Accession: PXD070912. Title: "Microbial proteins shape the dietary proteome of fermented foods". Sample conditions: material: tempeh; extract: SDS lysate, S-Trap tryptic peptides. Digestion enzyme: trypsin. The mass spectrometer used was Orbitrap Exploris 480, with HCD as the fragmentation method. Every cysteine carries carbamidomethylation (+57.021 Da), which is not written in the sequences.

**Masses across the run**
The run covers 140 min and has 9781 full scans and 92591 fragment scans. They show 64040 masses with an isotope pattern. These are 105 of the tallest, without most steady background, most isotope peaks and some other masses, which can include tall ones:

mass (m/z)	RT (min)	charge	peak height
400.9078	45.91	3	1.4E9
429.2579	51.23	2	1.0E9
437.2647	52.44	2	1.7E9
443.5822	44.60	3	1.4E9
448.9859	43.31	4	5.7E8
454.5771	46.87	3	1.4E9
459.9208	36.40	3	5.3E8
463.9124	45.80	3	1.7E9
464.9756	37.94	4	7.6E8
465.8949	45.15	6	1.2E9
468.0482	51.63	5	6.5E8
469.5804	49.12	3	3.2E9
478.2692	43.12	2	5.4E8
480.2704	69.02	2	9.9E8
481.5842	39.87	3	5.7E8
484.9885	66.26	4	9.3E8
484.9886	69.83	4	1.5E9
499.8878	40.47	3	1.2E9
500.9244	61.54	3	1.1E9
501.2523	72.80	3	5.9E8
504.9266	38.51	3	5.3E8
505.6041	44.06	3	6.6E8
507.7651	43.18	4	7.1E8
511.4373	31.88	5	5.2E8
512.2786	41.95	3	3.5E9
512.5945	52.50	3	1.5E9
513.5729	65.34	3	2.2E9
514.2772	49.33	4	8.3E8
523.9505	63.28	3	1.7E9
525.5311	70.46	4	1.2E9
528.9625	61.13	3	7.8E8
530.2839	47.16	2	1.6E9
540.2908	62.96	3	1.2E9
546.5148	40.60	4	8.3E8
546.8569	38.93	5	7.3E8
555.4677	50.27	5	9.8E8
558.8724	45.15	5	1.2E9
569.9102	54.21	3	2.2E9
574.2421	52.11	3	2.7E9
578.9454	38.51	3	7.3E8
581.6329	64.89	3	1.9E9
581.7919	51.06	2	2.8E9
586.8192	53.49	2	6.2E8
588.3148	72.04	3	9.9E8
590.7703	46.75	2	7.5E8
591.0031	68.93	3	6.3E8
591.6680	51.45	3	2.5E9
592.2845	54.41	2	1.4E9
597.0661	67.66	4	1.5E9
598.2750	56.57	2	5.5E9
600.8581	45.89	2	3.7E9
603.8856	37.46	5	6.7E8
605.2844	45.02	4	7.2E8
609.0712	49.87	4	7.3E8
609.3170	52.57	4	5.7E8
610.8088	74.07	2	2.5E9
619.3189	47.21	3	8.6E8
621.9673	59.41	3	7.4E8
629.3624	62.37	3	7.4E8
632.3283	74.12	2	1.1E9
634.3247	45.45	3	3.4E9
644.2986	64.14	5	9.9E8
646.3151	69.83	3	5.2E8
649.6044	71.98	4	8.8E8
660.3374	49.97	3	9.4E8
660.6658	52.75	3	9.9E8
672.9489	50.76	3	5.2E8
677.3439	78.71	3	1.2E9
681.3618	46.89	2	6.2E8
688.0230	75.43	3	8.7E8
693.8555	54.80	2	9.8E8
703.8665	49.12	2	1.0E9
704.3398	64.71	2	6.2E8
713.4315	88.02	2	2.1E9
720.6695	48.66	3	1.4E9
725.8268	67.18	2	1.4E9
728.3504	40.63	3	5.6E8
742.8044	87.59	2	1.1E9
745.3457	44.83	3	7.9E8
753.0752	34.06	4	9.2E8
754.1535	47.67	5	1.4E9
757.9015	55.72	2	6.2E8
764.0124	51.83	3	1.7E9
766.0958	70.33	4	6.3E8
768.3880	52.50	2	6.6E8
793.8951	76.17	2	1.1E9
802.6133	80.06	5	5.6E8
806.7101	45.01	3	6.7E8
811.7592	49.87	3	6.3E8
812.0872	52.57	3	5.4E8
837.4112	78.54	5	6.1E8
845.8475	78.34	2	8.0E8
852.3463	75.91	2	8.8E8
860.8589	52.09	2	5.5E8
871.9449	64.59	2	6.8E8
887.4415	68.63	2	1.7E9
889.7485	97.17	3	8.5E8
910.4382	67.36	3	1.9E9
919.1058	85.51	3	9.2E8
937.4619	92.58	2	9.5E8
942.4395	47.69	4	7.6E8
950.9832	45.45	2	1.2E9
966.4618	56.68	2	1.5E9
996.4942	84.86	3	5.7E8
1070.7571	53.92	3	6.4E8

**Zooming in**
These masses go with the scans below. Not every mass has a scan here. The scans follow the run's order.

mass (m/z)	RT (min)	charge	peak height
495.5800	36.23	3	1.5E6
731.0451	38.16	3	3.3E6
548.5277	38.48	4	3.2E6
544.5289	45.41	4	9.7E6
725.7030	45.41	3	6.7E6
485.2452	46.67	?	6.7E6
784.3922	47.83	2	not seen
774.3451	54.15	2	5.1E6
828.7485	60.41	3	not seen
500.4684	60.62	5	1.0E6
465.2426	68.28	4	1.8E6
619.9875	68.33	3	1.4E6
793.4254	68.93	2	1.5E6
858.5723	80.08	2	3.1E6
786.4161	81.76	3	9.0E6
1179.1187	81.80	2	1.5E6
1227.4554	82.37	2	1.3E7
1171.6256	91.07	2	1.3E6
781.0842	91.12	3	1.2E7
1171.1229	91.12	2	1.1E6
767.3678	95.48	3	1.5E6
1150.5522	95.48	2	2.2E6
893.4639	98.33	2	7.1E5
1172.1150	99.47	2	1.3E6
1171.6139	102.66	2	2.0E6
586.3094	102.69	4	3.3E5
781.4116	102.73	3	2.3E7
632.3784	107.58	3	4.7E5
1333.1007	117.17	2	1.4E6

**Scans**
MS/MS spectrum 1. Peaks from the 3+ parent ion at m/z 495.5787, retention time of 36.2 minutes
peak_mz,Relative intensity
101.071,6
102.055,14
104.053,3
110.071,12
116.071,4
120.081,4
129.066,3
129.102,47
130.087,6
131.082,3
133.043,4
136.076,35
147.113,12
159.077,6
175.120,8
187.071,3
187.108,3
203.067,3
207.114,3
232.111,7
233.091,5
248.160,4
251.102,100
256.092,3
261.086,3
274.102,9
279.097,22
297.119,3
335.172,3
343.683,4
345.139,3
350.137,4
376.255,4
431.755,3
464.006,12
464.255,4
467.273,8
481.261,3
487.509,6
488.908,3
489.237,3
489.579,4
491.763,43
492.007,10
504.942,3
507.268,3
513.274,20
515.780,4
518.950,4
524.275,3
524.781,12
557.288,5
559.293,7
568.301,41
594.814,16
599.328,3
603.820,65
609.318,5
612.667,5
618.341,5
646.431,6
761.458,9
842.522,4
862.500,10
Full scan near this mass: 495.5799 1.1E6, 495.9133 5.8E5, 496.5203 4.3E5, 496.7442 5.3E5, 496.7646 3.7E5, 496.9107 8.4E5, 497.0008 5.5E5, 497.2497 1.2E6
Sequence: DYASDATDAAKKTK, secure, 99%
Ion assignments: 251.102 is a2 | 603.820 is y12 2+ | 129.102 is y1-H2O | 568.301 is y11 2+ | 136.076 is imm Y | 279.097 is b2 | 594.814 is y12-H2O 2+ | 524.781 is y10 2+ | 147.113 is y1 | 862.500 is y8 | 761.458 is y7 | 274.102 is internal-ASD | 467.273 is y9 2+ | 559.293 is y11-H2O 2+ | 130.087 is y1-NH3 | 646.431 is y6 | 159.077 is internal-AS | 116.071 is y2-NH3 2+ | 515.780 is y10-H2O 2+ | 248.160 is y2 | 350.137 is b3 | 489.579 is precursor-H2O 3+ | 376.255 is y3 | 431.755 is y8 2+ | 203.067 is internal-SD | 131.082 is internal-AS-CO | 345.139 is internal-ASDA | 187.071 is internal-DA | 261.086 is b2-H2O | 256.092 is internal-ASD-H2O

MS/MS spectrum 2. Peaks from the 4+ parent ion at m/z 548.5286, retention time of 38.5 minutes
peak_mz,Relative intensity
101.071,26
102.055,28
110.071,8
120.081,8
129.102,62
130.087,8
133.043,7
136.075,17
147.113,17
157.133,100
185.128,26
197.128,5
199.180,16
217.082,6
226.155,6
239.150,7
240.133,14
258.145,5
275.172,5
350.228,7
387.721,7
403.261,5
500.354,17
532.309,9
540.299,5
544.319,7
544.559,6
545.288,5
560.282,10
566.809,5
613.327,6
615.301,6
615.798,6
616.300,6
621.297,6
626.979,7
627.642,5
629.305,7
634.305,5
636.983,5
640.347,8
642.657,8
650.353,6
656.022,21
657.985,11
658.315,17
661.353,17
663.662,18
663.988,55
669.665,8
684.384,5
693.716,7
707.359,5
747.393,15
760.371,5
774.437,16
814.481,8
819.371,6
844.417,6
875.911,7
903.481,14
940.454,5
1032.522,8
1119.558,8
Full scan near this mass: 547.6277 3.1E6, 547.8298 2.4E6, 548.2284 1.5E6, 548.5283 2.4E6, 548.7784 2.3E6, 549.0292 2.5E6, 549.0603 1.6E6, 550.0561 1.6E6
Sequence: ALQKIM(ox)ENQSEELEEKQK, secure, 99%
Ion assignments: 157.133 is a2 | 129.102 is y1-H2O | 102.055 is imm E | 185.128 is b2 | 101.071 is imm Q | 661.353 is y5 | 147.113 is y1 | 774.437 is y6 | 903.481 is y7 | 560.282 is y9 2+ | 532.309 is y4 | 669.665 is y16 3+ | 1032.522 is y8 | 130.087 is y1-NH3 | 1119.558 is y9 | 875.911 is y14 2+ | 626.979 is y15 3+ | 387.721 is y6 2+ | 616.300 is y10-NH3 2+ isotope | 819.371 is y13 2+ | 615.798 is y10-NH3 2+ | 615.301 is y10-H2O 2+ | 707.359 is y17 3+ | 258.145 is y2-NH3 | 275.172 is y2 | 684.384 is b6-NH3 | 403.261 is y3

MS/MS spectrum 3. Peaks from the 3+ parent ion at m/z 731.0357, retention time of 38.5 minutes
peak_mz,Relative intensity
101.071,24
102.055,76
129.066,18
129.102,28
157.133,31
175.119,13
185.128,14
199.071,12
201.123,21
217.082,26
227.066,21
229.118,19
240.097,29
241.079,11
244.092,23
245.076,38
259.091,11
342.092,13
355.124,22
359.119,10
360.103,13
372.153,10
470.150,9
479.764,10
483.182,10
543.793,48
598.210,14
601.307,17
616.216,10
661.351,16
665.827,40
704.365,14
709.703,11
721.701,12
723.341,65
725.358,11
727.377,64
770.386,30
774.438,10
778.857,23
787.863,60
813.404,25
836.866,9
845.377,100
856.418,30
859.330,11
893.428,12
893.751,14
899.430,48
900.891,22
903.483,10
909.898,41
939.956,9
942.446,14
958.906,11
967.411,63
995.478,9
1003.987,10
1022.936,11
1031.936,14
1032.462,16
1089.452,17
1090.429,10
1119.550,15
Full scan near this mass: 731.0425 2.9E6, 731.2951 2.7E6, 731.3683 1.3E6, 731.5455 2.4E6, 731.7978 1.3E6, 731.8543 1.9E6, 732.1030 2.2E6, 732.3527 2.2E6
The same neutral mass as scan 2, at another charge and at about the same time. The peaks in common include scan 2's b2, y5, y6, y7 and y9.
Sequence: ALQKIM(ox)ENQSEELEEKQK, probable, 90%
Ion assignments: 102.055 is imm E | 157.133 is a2 | 129.102 is y1-H2O | 101.071 is imm Q | 661.351 is y5 | 1119.550 is y9 | 185.128 is b2 | 725.358 is precursor-NH3 3+ | 709.703 is precursor-CH4SO 3+ | 774.438 is y6 | 903.483 is y7 | 1003.987 is y16 2+ | 939.956 is y15 2+ | 995.478 is y16-NH3 2+

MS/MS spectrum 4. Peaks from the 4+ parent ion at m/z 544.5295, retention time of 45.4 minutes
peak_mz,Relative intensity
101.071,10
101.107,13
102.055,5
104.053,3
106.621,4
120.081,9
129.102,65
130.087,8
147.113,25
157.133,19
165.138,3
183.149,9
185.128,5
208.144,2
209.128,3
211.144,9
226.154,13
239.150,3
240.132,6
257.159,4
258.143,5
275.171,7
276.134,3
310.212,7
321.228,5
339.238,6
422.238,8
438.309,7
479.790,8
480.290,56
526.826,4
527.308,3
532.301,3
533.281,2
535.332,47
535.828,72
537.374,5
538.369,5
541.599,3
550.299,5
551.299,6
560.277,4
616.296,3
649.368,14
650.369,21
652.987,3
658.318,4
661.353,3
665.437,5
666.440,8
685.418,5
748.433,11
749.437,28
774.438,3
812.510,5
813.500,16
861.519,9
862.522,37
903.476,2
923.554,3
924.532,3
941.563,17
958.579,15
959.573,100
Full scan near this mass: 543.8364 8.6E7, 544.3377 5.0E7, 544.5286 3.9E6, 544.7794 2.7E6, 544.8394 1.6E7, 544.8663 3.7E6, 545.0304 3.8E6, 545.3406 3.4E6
Relative to scan 3, this peptide measures about 16.00 Da lighter. Shared peaks include scan 3's b2, y5, y6 and y7.
Sequence: ALQKIMENQSEELEEKQK, probable, 90%
Ion assignments: 129.102 is y1-H2O | 147.113 is y1 | 157.133 is a2 | 101.107 is imm K | 101.071 is imm Q | 130.087 is y1-NH3 | 275.171 is y2 | 102.055 is imm E | 185.128 is b2 | 685.418 is b6 | 258.143 is y2-NH3 | 257.159 is y2-H2O | 560.277 is y9 2+ | 661.353 is y5 | 774.438 is y6 | 532.301 is y4 | 104.053 is imm M | 903.476 is y7

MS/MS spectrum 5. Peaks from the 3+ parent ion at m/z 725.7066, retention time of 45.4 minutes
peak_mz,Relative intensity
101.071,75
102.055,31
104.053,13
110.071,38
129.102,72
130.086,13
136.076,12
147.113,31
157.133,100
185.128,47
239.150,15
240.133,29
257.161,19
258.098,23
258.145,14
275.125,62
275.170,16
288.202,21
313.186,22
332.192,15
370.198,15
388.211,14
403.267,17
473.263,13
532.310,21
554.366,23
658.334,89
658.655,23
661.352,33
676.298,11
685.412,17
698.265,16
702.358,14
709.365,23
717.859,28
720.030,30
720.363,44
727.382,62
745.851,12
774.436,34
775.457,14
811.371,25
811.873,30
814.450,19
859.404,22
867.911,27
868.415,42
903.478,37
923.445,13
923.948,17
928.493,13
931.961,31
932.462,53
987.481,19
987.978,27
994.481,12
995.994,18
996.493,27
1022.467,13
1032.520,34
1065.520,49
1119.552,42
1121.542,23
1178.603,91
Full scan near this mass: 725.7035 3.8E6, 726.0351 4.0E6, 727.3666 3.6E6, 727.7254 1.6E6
The same neutral mass as scan 4, in a different charge state and at about the same time. Shared peaks include scan 4's b2, b6, y1, y2, y4, y5, y6 and y7.
Sequence: ALQKIMENQSEELEEKQK, secure, 99%
Ion assignments: 157.133 is a2 | 101.071 is imm Q | 129.102 is y1-H2O | 932.462 is y15 2+ isotope | 185.128 is b2 | 720.363 is precursor-NH3 3+ isotope | 1119.552 is y9 | 868.415 is y14 2+ isotope | 903.478 is y7 | 774.436 is y6 | 1032.520 is y8 | 661.352 is y5 | 931.961 is y15 2+ | 147.113 is y1 | 102.055 is imm E | 720.030 is precursor-NH3 3+ | 811.873 is y13 2+ isotope | 867.911 is y14 2+ | 996.493 is y16 2+ isotope | 987.978 is y16-NH3 2+ isotope | 811.371 is y13 2+ | 554.366 is b5 | 313.186 is b3 | 859.404 is y14-NH3 2+ | 532.310 is y4 | 987.481 is y16-NH3 2+ | 814.450 is b7 | 257.161 is y2-H2O | 995.994 is y16 2+ | 403.267 is y3 | 923.948 is y15-NH3 2+ isotope | 685.412 is b6 | 275.170 is y2 | 258.145 is y2-NH3 | 104.053 is imm M | 130.086 is y1-NH3 | 923.445 is y15-NH3 2+ | 928.493 is b8 | 745.851 is y12 2+

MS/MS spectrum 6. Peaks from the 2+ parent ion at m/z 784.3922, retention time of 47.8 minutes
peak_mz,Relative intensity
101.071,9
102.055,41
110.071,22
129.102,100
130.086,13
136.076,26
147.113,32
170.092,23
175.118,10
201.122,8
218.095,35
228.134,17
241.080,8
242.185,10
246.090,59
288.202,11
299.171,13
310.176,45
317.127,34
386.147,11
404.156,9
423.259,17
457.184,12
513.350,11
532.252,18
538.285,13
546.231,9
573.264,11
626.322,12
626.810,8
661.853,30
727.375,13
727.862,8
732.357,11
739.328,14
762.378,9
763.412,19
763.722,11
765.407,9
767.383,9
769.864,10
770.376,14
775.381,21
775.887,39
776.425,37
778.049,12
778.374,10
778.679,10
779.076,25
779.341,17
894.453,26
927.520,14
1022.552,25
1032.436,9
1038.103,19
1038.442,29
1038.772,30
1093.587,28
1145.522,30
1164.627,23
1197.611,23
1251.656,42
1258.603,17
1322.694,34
Sequence: NMASAAKEQVDIYK, secure, 99%
Ion assignments: 129.102 is y1-H2O | 246.090 is b2 | 310.176 is y2 | 1251.656 is y11 | 102.055 is imm E | 775.887 is precursor-NH3 2+ | 218.095 is a2 | 1322.694 is y12 | 317.127 is b3 | 147.113 is y1 | 1145.522 is b11 | 661.853 is y12 2+ | 1093.587 is y9 | 894.453 is y7 | 136.076 is imm Y | 1022.552 is y8 | 1164.627 is y10 | 775.381 is precursor-H2O 2+ | 228.134 is internal-QV | 423.259 is y3 | 1258.603 is b12 | 538.285 is y4 | 130.086 is y1-NH3 | 727.375 is y13 2+ | 457.184 is b5-H2O | 386.147 is b4-H2O | 573.264 is b11 2+ | 101.071 is imm Q | 765.407 is y6 | 404.156 is b4 | 546.231 is b6

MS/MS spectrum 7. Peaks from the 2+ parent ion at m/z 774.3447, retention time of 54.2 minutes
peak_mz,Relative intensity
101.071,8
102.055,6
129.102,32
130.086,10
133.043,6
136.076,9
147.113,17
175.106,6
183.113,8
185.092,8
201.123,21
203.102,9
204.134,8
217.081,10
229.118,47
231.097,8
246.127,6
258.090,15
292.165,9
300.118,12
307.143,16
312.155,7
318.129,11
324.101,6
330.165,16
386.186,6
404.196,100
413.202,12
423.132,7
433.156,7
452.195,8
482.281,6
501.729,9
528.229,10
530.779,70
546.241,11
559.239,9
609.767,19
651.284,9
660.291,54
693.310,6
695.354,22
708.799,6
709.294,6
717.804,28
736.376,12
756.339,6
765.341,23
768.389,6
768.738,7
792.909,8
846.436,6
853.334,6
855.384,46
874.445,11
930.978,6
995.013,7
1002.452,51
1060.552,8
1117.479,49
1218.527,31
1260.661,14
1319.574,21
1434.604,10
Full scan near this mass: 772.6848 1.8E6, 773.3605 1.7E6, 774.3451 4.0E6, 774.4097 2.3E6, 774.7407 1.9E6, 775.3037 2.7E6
Sequence: LDTTDFCYKPCK, secure, 99%
Ion assignments: 404.196 is y3 | 660.291 is y10 2+ | 1002.452 is y7 | 1117.479 is y8 | 229.118 is b2 | 855.384 is y6 | 129.102 is y1-H2O | 1218.527 is y9 | 717.804 is y11 2+ | 765.341 is precursor-H2O 2+ | 695.354 is y5 | 1319.574 is y10 | 201.123 is a2 | 609.767 is y9 2+ | 147.113 is y1 | 307.143 is y2 | 330.165 is b3 | 258.090 is internal-PC | 413.202 is b4-H2O | 300.118 is internal-DTT-H2O | 546.241 is b5 | 318.129 is internal-DTT | 1434.604 is y11 | 217.081 is internal-DT | 528.229 is b5-H2O | 130.086 is y1-NH3 | 203.102 is internal-TT | 651.284 is y10-H2O 2+ | 136.076 is imm Y | 501.729 is y7 2+ | 292.165 is internal-YK | 559.239 is y8 2+ | 185.092 is internal-TT-H2O | 452.195 is internal-CYK | 312.155 is b3-H2O | 423.132 is internal-DFC | 433.156 is internal-DTTD | 175.106 is internal-TT-CO | 709.294 is y11-NH3 2+ | 708.799 is y11-H2O 2+ | 324.101 is internal-CY | 386.186 is y3-H2O | 853.334 is b7 | 133.043 is imm C(cam) | 693.310 is b6

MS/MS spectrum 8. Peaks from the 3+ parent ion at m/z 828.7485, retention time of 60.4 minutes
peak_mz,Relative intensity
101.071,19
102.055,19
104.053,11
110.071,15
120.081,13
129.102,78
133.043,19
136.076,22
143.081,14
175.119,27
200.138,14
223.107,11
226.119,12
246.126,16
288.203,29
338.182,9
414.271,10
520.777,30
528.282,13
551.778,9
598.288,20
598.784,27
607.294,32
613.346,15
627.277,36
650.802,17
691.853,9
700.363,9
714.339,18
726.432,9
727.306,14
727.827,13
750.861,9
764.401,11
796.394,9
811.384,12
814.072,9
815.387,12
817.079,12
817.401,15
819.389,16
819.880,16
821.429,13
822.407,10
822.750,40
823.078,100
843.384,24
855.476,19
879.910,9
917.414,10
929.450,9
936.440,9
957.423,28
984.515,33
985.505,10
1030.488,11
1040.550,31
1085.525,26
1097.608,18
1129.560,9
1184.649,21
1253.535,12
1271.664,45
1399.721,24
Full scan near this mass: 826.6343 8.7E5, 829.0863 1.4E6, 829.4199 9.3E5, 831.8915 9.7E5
Sequence: REEIGEENKQSSLEEIFKYR, secure, 99%
Ion assignments: 823.078 is precursor-NH3 3+ | 1271.664 is y10 | 822.750 is precursor-H2O 3+ | 984.515 is y7 | 607.294 is b10 2+ | 957.423 is b8 | 598.784 is b10-NH3 2+ | 175.119 is y1 | 1085.525 is b9 | 843.384 is b7 | 1399.721 is y11 | 136.076 is imm Y | 1184.649 is y9 | 598.288 is b10-H2O 2+ | 101.071 is imm Q | 855.476 is y6 | 102.055 is imm E | 1097.608 is y8 | 714.339 is b6 | 650.802 is b11 2+ | 613.346 is y4 | 821.429 is y13 2+ | 528.282 is b4 | 120.081 is imm F | 815.387 is b14 2+ | 764.401 is y12 2+ | 700.363 is y11 2+ | 338.182 is y2 | 691.853 is y11-NH3 2+ | 726.432 is y5 | 750.861 is b13 2+ | 879.910 is b15 2+ | 936.440 is b16 2+

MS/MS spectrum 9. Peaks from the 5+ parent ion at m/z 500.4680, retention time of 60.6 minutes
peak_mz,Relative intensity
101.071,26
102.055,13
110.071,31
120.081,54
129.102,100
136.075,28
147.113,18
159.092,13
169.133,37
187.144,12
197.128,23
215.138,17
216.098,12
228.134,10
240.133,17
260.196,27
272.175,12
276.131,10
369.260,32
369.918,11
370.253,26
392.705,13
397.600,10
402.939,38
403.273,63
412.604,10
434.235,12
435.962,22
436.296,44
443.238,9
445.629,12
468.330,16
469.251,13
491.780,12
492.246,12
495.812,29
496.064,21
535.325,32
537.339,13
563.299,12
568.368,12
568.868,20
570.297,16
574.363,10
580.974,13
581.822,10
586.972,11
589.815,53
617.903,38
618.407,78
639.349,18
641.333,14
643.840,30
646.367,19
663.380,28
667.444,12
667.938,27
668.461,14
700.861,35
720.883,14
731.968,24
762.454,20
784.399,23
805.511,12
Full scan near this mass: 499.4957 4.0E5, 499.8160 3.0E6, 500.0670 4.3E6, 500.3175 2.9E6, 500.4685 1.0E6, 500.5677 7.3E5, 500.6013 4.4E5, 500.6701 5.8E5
Sequence: PVWLTDEKGNPVHLTAVATNAHK, favoured, 70% / other, outside chance, 30%
Ion assignments: 129.102 is y1-H2O | 169.133 is a2 | 110.071 is imm H | 197.128 is b2 | 147.113 is y1 | 570.297 is y5 | 641.333 is y6 | 159.092 is imm W | 102.055 is imm E | 469.251 is y4 | 563.299 is b15 3+ | 586.972 is b16 3+ | 581.822 is y11 2+

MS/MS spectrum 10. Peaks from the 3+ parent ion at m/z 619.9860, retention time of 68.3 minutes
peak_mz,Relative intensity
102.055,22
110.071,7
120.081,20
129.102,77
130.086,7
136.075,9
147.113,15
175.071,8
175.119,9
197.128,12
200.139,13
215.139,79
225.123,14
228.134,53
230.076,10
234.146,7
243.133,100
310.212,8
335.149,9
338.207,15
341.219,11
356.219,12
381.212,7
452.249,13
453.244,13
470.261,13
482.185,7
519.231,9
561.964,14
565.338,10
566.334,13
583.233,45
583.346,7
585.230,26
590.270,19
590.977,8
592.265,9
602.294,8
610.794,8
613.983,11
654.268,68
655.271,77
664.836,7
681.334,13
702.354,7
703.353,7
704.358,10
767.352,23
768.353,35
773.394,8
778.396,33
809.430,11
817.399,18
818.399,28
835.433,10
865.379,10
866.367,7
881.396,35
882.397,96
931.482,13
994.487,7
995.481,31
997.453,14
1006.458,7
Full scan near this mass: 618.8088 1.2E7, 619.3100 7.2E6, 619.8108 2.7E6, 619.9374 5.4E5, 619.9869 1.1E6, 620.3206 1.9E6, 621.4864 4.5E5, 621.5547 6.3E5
Sequence: SSKGGLFGDSIKWNFSK, probable, 90%
Ion assignments: 129.102 is y1-H2O | 778.396 is y14 2+ | 120.081 is imm F | 147.113 is y1 | 561.964 is y15 3+ | 453.244 is y7-NH3 2+ | 681.334 is y5 | 809.430 is y6 | 613.983 is precursor-H2O 3+ | 590.977 is y16 3+ | 175.071 is b2 | 381.212 is y3 | 234.146 is y2 | 130.086 is y1-NH3 | 664.836 is y11 2+
Likely co-fragmented peptide: ELINLATM(ox)CR, charge 2, m/z 618.81; its peaks: 175.119 is y1 | 243.133 is b2 | 335.149 is y2 | 356.219 is b3 | 470.261 is b4 | 482.185 is y3 | 583.233 is y4 | 583.346 is b5 | 654.268 is y5 | 767.352 is y6 | 881.396 is y7

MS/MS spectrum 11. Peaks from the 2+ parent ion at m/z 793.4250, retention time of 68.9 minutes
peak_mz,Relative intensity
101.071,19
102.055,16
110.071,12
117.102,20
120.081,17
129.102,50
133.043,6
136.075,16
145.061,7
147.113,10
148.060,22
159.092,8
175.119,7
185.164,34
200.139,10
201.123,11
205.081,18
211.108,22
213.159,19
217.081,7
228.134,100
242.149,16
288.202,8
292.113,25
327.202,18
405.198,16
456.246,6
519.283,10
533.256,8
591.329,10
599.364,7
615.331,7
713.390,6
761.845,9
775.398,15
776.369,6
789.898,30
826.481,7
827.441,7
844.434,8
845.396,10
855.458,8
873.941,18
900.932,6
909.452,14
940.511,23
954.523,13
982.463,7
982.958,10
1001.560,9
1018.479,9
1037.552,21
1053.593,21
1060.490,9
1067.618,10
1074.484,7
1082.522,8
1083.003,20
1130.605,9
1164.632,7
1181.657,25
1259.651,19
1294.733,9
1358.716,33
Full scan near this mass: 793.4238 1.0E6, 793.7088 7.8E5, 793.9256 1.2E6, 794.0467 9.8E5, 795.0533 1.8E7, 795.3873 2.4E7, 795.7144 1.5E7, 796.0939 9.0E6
Sequence: VQVEENKILQISGE, secure, 99%
Ion assignments: 228.134 is b2 | 1358.716 is y12 | 292.113 is y3 | 1181.657 is b10 | 940.511 is b8 | 148.060 is y1 | 211.108 is b2-NH3 | 1053.593 is b9 | 101.071 is imm Q | 1259.651 is y11 | 205.081 is y2 | 327.202 is b3 | 102.055 is imm E | 405.198 is y4 | 242.149 is internal-LQ | 201.123 is internal-IS | 591.329 is b10 2+ | 200.139 is a2 | 1294.733 is b11 | 1130.605 is y10 | 1001.560 is y9 | 533.256 is y5 | 145.061 is internal-SG | 1164.632 is b10-NH3 | 456.246 is b4

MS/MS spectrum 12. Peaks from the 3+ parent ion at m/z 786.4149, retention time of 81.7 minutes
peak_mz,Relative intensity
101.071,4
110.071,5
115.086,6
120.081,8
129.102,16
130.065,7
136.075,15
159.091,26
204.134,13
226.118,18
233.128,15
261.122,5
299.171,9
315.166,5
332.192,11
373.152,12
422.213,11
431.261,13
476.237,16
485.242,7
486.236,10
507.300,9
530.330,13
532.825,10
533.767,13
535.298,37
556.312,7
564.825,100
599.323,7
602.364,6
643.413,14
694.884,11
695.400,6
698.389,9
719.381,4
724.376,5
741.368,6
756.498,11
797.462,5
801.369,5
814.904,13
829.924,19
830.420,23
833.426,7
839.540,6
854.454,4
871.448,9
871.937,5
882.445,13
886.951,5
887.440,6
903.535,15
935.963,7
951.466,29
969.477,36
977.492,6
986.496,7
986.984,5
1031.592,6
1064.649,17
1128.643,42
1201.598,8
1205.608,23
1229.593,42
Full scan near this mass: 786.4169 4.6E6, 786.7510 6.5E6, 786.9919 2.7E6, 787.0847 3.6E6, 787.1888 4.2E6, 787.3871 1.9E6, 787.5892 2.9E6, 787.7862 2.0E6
Sequence: NGLHLPSYSPYPQM(ox)IIVVQGK, secure, 99%
Ion assignments: 564.825 is y10 2+ | 1128.643 is y10 | 1229.593 is b11 | 535.298 is b5 | 969.477 is b9 | 951.466 is b9-H2O | 226.118 is internal-PQ | 1064.649 is y10-CH4SO | 476.237 is b9-H2O 2+ | 129.102 is y1-H2O | 903.535 is y8 | 233.128 is internal-PY-CO | 136.075 is imm Y | 643.413 is y6 | 204.134 is y2 | 882.445 is b8 | 533.767 is b10 2+ | 530.330 is y5 | 431.261 is y4 | 373.152 is internal-PQM(ox) | 756.498 is y7 | 422.213 is b4 | 332.192 is y3 | 694.884 is y12 2+ | 486.236 is internal-PYPQ | 532.825 is y10-CH4SO 2+ | 507.300 is a5 | 698.389 is internal-PQM(ox)IIV | 1201.598 is a11 | 556.312 is y10-NH3 2+ | 485.242 is b9 2+ | 599.323 is internal-PQM(ox)II | 1031.592 is y9 | 261.122 is internal-PY | 315.166 is y3-NH3 | 801.369 is b14 2+ | 110.071 is imm H | 719.381 is b7 | 854.454 is a8 | 101.071 is imm Q

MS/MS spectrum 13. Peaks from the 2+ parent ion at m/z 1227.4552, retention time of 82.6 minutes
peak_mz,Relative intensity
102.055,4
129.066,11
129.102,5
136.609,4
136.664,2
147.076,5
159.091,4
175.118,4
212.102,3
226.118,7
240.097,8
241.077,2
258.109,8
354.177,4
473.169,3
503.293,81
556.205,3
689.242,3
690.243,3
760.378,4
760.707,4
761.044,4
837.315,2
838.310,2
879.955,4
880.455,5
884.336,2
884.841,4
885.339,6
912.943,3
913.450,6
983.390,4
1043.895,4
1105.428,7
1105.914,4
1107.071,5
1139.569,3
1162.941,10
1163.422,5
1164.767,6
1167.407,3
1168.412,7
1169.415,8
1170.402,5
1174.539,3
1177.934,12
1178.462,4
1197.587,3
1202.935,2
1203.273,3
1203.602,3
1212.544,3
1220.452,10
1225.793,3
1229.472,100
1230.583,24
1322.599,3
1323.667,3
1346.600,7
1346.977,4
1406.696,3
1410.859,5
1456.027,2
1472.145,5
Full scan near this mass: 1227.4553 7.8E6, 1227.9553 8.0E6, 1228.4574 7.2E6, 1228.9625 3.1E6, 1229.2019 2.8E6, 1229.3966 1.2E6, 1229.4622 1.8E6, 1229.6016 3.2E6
Sequence: unassigned

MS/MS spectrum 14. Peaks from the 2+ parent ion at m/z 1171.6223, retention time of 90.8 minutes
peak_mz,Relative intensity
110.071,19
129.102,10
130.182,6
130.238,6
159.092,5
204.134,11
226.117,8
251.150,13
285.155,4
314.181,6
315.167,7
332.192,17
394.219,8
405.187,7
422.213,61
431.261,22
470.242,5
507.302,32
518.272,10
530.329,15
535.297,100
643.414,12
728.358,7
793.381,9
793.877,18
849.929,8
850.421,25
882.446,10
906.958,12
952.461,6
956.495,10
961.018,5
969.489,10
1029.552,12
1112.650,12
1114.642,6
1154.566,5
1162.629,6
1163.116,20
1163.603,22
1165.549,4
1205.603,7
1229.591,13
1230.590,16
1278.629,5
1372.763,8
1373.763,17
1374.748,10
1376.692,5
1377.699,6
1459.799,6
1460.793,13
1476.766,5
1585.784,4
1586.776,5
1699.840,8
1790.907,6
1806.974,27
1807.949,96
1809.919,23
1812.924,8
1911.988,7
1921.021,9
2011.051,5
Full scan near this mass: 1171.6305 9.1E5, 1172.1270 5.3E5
Sequence: not identified

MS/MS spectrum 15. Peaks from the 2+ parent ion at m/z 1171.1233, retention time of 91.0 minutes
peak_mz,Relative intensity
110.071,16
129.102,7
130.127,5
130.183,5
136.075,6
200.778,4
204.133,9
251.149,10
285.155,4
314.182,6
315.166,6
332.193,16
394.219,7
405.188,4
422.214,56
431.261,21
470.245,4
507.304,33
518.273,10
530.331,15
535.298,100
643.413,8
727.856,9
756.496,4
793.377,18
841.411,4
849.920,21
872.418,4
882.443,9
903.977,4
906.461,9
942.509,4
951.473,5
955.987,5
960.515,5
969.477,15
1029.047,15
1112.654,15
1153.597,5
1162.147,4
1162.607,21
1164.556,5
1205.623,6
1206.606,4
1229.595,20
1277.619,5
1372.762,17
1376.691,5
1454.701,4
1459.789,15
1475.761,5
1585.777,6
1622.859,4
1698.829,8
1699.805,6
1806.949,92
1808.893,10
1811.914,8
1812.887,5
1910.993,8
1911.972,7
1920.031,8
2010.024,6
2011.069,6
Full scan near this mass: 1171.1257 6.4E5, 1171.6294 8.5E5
Against scan 12, this peptide measures about 15.99 Da lighter. Shared peaks include that scan's b9, b11, y2, y3, y4, y5, y6 and y7. Shifted by that mass, divided by the ion's charge: scan 12's b14 2+ to 793.377, y10 to 1112.654.
Sequence: NGLHLPSYSPYPQMIIVVQGK, secure, 99%
Ion assignments: 535.298 is b5 | 1806.949 is y16 | 422.214 is b4 | 507.304 is a5 | 1162.607 is precursor-NH3 2+ | 849.920 is b15 2+ | 431.261 is y4 | 1229.595 is b11 | 793.377 is b14 2+ | 1372.762 is y12 | 332.193 is y3 | 110.071 is imm H | 530.331 is y5 | 1112.654 is y10 | 1459.789 is y13 | 1029.047 is y18 2+ | 969.477 is b9 | 251.149 is internal-LH | 518.273 is b5-NH3 | 906.461 is b16 2+ | 727.856 is b13 2+ | 204.133 is y2 | 882.443 is b8 | 643.413 is y6 | 1910.993 is b17 | 1920.031 is y17 | 1698.829 is b15 | 1811.914 is b16 | 394.219 is a4 | 129.102 is y1-H2O | 314.182 is y3-H2O | 136.075 is imm Y | 315.166 is y3-NH3 | 955.987 is b17 2+ | 951.473 is b9-H2O | 960.515 is y17 2+ | 903.977 is y16 2+ | 405.188 is b4-NH3 | 841.411 is b15-NH3 2+ | 470.245 is internal-PQMI | 756.496 is y7 | 285.155 is b3 | 1622.859 is y14 | 1454.701 is b13

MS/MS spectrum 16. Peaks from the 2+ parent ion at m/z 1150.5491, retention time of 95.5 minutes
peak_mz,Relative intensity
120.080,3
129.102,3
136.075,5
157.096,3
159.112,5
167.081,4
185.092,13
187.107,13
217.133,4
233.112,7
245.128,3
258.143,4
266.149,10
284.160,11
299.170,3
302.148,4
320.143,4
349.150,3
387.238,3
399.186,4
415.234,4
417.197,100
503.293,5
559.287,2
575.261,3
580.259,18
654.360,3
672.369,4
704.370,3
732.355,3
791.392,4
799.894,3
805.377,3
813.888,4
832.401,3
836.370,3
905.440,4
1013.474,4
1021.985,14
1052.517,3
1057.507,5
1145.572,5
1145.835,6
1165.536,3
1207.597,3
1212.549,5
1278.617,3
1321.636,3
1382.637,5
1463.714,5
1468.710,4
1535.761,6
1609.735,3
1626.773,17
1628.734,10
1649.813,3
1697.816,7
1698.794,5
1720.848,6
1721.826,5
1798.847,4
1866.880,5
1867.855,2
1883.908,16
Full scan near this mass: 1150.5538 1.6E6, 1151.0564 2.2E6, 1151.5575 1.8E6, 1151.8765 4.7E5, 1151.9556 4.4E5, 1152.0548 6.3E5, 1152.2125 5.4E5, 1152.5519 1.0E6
Sequence: SVAPFGLCFNSNKINAYPSVD, secure, 99%
Ion assignments: 417.197 is y4 | 580.259 is y5 | 1883.908 is b17 | 1021.985 is y18 2+ | 185.092 is internal-PS | 187.107 is b2 | 284.160 is internal-PSV | 266.149 is internal-PSV-H2O | 1628.734 is y14 | 233.112 is y2 | 1535.761 is b14 | 1720.848 is b16 | 159.112 is a2 | 1057.507 is y19 2+ | 136.075 is imm Y | 1866.880 is b17-NH3 | 399.186 is y4-H2O | 302.148 is internal-PFG | 258.143 is b3 | 217.133 is internal-PF-CO | 415.234 is internal-VAPF | 1468.710 is y13 | 672.369 is b7 | 1798.847 is y16 | 167.081 is internal-PS-H2O | 320.143 is y3 | 1013.474 is y18-NH3 2+ | 1649.813 is b15 | 1207.597 is y11 | 1321.636 is y12 | 654.360 is b7-H2O | 832.401 is b8 | 245.128 is internal-PF | 349.150 is internal-FNS | 575.261 is internal-PFGLC | 157.096 is internal-PS-CO | 299.170 is internal-INA | 120.080 is imm F | 559.287 is b6

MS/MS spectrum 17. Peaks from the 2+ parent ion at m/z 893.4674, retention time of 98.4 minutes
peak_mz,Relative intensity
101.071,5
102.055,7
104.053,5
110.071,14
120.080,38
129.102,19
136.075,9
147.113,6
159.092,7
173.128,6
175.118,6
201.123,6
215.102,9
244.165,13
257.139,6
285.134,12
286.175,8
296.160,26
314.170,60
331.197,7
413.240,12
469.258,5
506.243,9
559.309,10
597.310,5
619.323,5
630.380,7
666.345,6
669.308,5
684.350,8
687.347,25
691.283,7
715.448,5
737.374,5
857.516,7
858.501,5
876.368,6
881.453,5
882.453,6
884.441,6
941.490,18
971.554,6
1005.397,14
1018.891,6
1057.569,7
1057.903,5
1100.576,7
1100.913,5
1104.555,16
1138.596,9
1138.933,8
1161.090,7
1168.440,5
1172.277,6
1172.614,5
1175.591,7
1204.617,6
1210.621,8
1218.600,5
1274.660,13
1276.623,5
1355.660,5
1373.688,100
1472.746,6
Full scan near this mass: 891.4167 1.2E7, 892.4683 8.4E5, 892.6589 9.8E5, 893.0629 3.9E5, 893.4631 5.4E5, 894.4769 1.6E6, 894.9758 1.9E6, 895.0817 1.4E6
Sequence: (ac)-ATVVPTSEEDAALSVVR, probable, 90%
Ion assignments: 1373.688 is y13 | 314.170 is b3 | 296.160 is b3-H2O | 687.347 is y13 2+ | 941.490 is y9-H2O | 413.240 is b4 | 215.102 is b2 | 286.175 is a3 | 102.055 is imm E | 1175.591 is y11 | 201.123 is internal-TV | 175.118 is y1 | 1472.746 is y14 | 173.128 is internal-TV-CO | 715.448 is y7 | 1355.660 is y13-H2O | 1276.623 is y12

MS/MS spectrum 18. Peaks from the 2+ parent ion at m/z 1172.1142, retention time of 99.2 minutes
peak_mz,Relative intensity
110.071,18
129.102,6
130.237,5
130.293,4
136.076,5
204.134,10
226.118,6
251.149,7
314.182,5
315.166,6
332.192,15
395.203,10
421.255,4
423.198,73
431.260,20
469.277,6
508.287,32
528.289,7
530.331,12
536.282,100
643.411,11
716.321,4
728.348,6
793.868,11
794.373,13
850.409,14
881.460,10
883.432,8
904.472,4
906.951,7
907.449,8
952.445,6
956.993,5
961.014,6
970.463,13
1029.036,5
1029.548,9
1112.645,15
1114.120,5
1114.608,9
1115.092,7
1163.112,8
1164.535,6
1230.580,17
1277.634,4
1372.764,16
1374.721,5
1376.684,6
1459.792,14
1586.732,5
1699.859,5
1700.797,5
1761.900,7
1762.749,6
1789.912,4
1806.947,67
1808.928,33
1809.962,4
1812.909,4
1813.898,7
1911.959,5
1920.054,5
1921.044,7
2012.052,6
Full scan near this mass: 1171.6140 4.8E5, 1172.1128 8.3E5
Sequence: N(deam)GLHLPSYSPYPQMIIVVQGK picked at isotope +1, probable, 90%
Ion assignments: 536.282 is b5 | 423.198 is b4 | 1806.947 is y16 | 508.287 is a5 | 431.260 is y4 | 110.071 is imm H | 1230.580 is b11 | 1372.764 is y12 | 332.192 is y3 | 1112.645 is y10 | 850.409 is b15 2+ | 1459.792 is y13 | 970.463 is b9 | 794.373 is b14 2+ isotope | 530.331 is y5 | 643.411 is y6 | 793.868 is b14 2+ | 395.203 is a4 | 204.134 is y2 | 1163.112 is precursor-NH3 2+ | 907.449 is b16 2+ isotope | 883.432 is b8 | 251.149 is internal-LH | 1813.898 is b16 isotope | 906.951 is b16 2+ | 226.118 is internal-PQ | 129.102 is y1-H2O | 728.348 is b13 2+ | 315.166 is y3-NH3 | 952.445 is b9-H2O | 1911.959 is b17 | 1029.036 is y18 2+ | 314.182 is y3-H2O | 136.076 is imm Y | 1586.732 is b14 | 421.255 is internal-GLHL | 1812.909 is b16 | 1789.912 is y16-NH3

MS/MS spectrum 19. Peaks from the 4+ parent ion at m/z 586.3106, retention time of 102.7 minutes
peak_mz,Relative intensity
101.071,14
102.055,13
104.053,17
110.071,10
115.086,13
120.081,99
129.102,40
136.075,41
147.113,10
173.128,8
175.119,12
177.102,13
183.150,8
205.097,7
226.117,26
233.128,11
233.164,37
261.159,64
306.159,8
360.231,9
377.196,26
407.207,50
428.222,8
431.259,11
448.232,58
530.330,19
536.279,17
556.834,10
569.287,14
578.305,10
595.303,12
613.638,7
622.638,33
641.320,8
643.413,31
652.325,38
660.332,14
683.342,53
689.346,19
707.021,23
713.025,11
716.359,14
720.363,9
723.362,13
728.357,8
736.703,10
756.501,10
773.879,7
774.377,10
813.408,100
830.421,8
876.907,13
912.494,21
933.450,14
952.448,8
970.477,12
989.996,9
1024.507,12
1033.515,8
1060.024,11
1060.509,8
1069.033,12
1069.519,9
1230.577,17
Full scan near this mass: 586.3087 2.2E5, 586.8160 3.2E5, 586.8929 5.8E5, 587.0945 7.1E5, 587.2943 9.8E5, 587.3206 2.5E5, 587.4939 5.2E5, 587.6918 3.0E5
Compared with scan 15, this peptide measures about 0.98 Da heavier. The peaks in common include scan 15's y4, y5, y6 and y7. Shifted by that mass, divided by the ion's charge: scan 15's b5 to 536.279, b9 to 970.477, b11 to 1230.577, b13 2+ to 728.357.
Sequence: N(deam)GLHLPSYSPYPQMIIVVQGK, probable, 95%
Ion assignments: 136.075 is imm Y | 129.102 is y1-H2O | 643.413 is y6 | 530.330 is y5 | 104.053 is imm M | 536.279 is b5 | 1230.577 is b11 | 101.071 is imm Q | 970.477 is b9 | 431.259 is y4 | 110.071 is imm H | 147.113 is y1 | 756.501 is y7 | 556.834 is y10 2+ | 720.363 is b7 | 728.357 is b13 2+ | 952.448 is b9-H2O

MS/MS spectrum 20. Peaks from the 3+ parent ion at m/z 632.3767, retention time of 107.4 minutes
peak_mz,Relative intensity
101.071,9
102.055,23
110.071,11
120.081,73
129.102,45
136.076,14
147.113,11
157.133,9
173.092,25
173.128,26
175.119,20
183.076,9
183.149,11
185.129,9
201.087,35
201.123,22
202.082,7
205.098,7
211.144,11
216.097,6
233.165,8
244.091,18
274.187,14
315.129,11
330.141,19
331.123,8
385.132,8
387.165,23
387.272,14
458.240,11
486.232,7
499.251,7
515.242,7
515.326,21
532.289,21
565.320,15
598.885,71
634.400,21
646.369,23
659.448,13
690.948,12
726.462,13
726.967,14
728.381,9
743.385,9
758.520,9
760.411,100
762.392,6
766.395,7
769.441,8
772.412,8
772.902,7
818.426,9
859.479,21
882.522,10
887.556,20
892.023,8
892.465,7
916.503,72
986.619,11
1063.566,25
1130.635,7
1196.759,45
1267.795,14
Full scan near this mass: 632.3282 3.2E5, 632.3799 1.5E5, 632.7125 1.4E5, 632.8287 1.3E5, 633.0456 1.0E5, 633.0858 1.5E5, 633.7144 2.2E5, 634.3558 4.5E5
Sequence: LSNEALAPLVEVALKLSK, secure, 99%
Ion assignments: 598.885 is y11 2+ | 1196.759 is y11 | 129.102 is y1-H2O | 173.128 is a2 | 102.055 is imm E | 201.123 is b2 | 634.400 is y12 2+ | 887.556 is y8 | 726.967 is y14 2+ isotope | 1267.795 is y12 | 659.448 is y6 | 726.462 is y14 2+ | 690.948 is y13 2+ | 986.619 is y9 | 315.129 is internal-NEA | 147.113 is y1 | 882.522 is y17-H2O 2+ | 758.520 is y7 | 331.123 is internal-SNE | 892.465 is b9-NH3 | 515.242 is b5
Likely co-fragmented peptide: EAFGVNMQIVR, charge 2, m/z 632.33; its peaks: 175.119 is y1 | 201.087 is b2 | 274.187 is y2 | 387.272 is y3 | 515.326 is y4 | 646.369 is y5 | 760.411 is y6 | 859.479 is y7 | 916.503 is y8 | 1063.566 is y9

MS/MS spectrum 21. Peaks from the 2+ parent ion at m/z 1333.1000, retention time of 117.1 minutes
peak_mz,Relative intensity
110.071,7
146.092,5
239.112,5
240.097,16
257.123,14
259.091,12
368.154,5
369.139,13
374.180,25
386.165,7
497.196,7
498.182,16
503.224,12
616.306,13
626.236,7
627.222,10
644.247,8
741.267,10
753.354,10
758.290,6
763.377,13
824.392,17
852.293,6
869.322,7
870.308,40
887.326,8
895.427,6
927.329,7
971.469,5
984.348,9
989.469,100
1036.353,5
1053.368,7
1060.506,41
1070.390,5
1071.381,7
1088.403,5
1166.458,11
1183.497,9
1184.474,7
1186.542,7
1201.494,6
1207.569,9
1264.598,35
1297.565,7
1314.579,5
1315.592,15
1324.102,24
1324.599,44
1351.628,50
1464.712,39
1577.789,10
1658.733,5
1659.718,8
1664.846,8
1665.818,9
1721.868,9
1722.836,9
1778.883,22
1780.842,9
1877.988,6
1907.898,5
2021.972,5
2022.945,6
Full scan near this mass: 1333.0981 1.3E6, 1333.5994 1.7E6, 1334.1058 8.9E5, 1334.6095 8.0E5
Sequence: QQEEENEGGSILSGFAPEFLEHAF, secure, 99%
Ion assignments: 989.469 is y8 | 1351.628 is y12 | 1324.599 is precursor-NH3 2+ | 1060.506 is y9 | 870.308 is b7-NH3 | 1464.712 is y13 | 1264.598 is y11 | 374.180 is y3 | 1324.102 is precursor-H2O 2+ | 1778.883 is y17 | 240.097 is b2-NH3 | 498.182 is b4-NH3 | 257.123 is b2 | 616.306 is y5 | 763.377 is y6 | 369.139 is b3-NH3 | 503.224 is y4 | 259.091 is internal-EE | 1577.789 is y14 | 753.354 is internal-PEFLEH | 627.222 is b5-NH3 | 741.267 is b6-NH3 | 1183.497 is b11-H2O | 1721.868 is y16 | 1207.569 is y10 | 984.348 is b9-NH3 | 887.326 is b7 | 1659.718 is b16-NH3 | 644.247 is b5 | 1664.846 is y15 | 1184.474 is b11-NH3 | 386.165 is b3 | 1297.565 is b12-NH3 | 1071.381 is b10-NH3 | 110.071 is imm H | 626.236 is b5-H2O | 869.322 is b7-H2O | 497.196 is b4-H2O | 927.329 is b8-NH3 | 1201.494 is b11 | 758.290 is b6 | 1658.733 is b16-H2O | 1907.898 is y18 | 1070.390 is b10-H2O | 2021.972 is y19 | 1314.579 is b12 | 368.154 is b3-H2O | 1088.403 is b10 | 971.469 is y8-H2O | 239.112 is b2-H2O

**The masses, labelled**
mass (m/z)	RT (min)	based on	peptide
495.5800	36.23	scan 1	DYASDATDAAKKTK
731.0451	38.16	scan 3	ALQKIM(ox)ENQSEELEEKQK
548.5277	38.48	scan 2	ALQKIM(ox)ENQSEELEEKQK
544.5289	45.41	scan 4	ALQKIMENQSEELEEKQK
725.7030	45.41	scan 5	ALQKIMENQSEELEEKQK
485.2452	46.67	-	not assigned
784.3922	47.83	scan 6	NMASAAKEQVDIYK
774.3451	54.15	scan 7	LDTTDFCYKPCK
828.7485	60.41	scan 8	REEIGEENKQSSLEEIFKYR
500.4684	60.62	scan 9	PVWLTDEKGNPVHLTAVATNAHK (uncertain)
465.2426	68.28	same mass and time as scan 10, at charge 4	SSKGGLFGDSIKWNFSK
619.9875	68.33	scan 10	SSKGGLFGDSIKWNFSK
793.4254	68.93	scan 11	VQVEENKILQISGE
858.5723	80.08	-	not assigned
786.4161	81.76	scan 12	NGLHLPSYSPYPQM(ox)IIVVQGK
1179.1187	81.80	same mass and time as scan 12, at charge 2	NGLHLPSYSPYPQM(ox)IIVVQGK
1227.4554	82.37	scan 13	not assigned
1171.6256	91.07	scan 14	not assigned
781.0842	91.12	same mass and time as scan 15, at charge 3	NGLHLPSYSPYPQMIIVVQGK
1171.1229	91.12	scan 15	NGLHLPSYSPYPQMIIVVQGK
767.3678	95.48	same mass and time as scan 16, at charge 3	SVAPFGLCFNSNKINAYPSVD
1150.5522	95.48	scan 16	SVAPFGLCFNSNKINAYPSVD
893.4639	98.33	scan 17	(ac)-ATVVPTSEEDAALSVVR
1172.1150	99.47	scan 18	N(deam)GLHLPSYSPYPQMIIVVQGK picked at isotope +1
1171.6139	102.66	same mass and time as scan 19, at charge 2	N(deam)GLHLPSYSPYPQMIIVVQGK
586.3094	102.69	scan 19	N(deam)GLHLPSYSPYPQMIIVVQGK
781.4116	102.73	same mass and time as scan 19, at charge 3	N(deam)GLHLPSYSPYPQMIIVVQGK
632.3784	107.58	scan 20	LSNEALAPLVEVALKLSK
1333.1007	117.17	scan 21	QQEEENEGGSILSGFAPEFLEHAF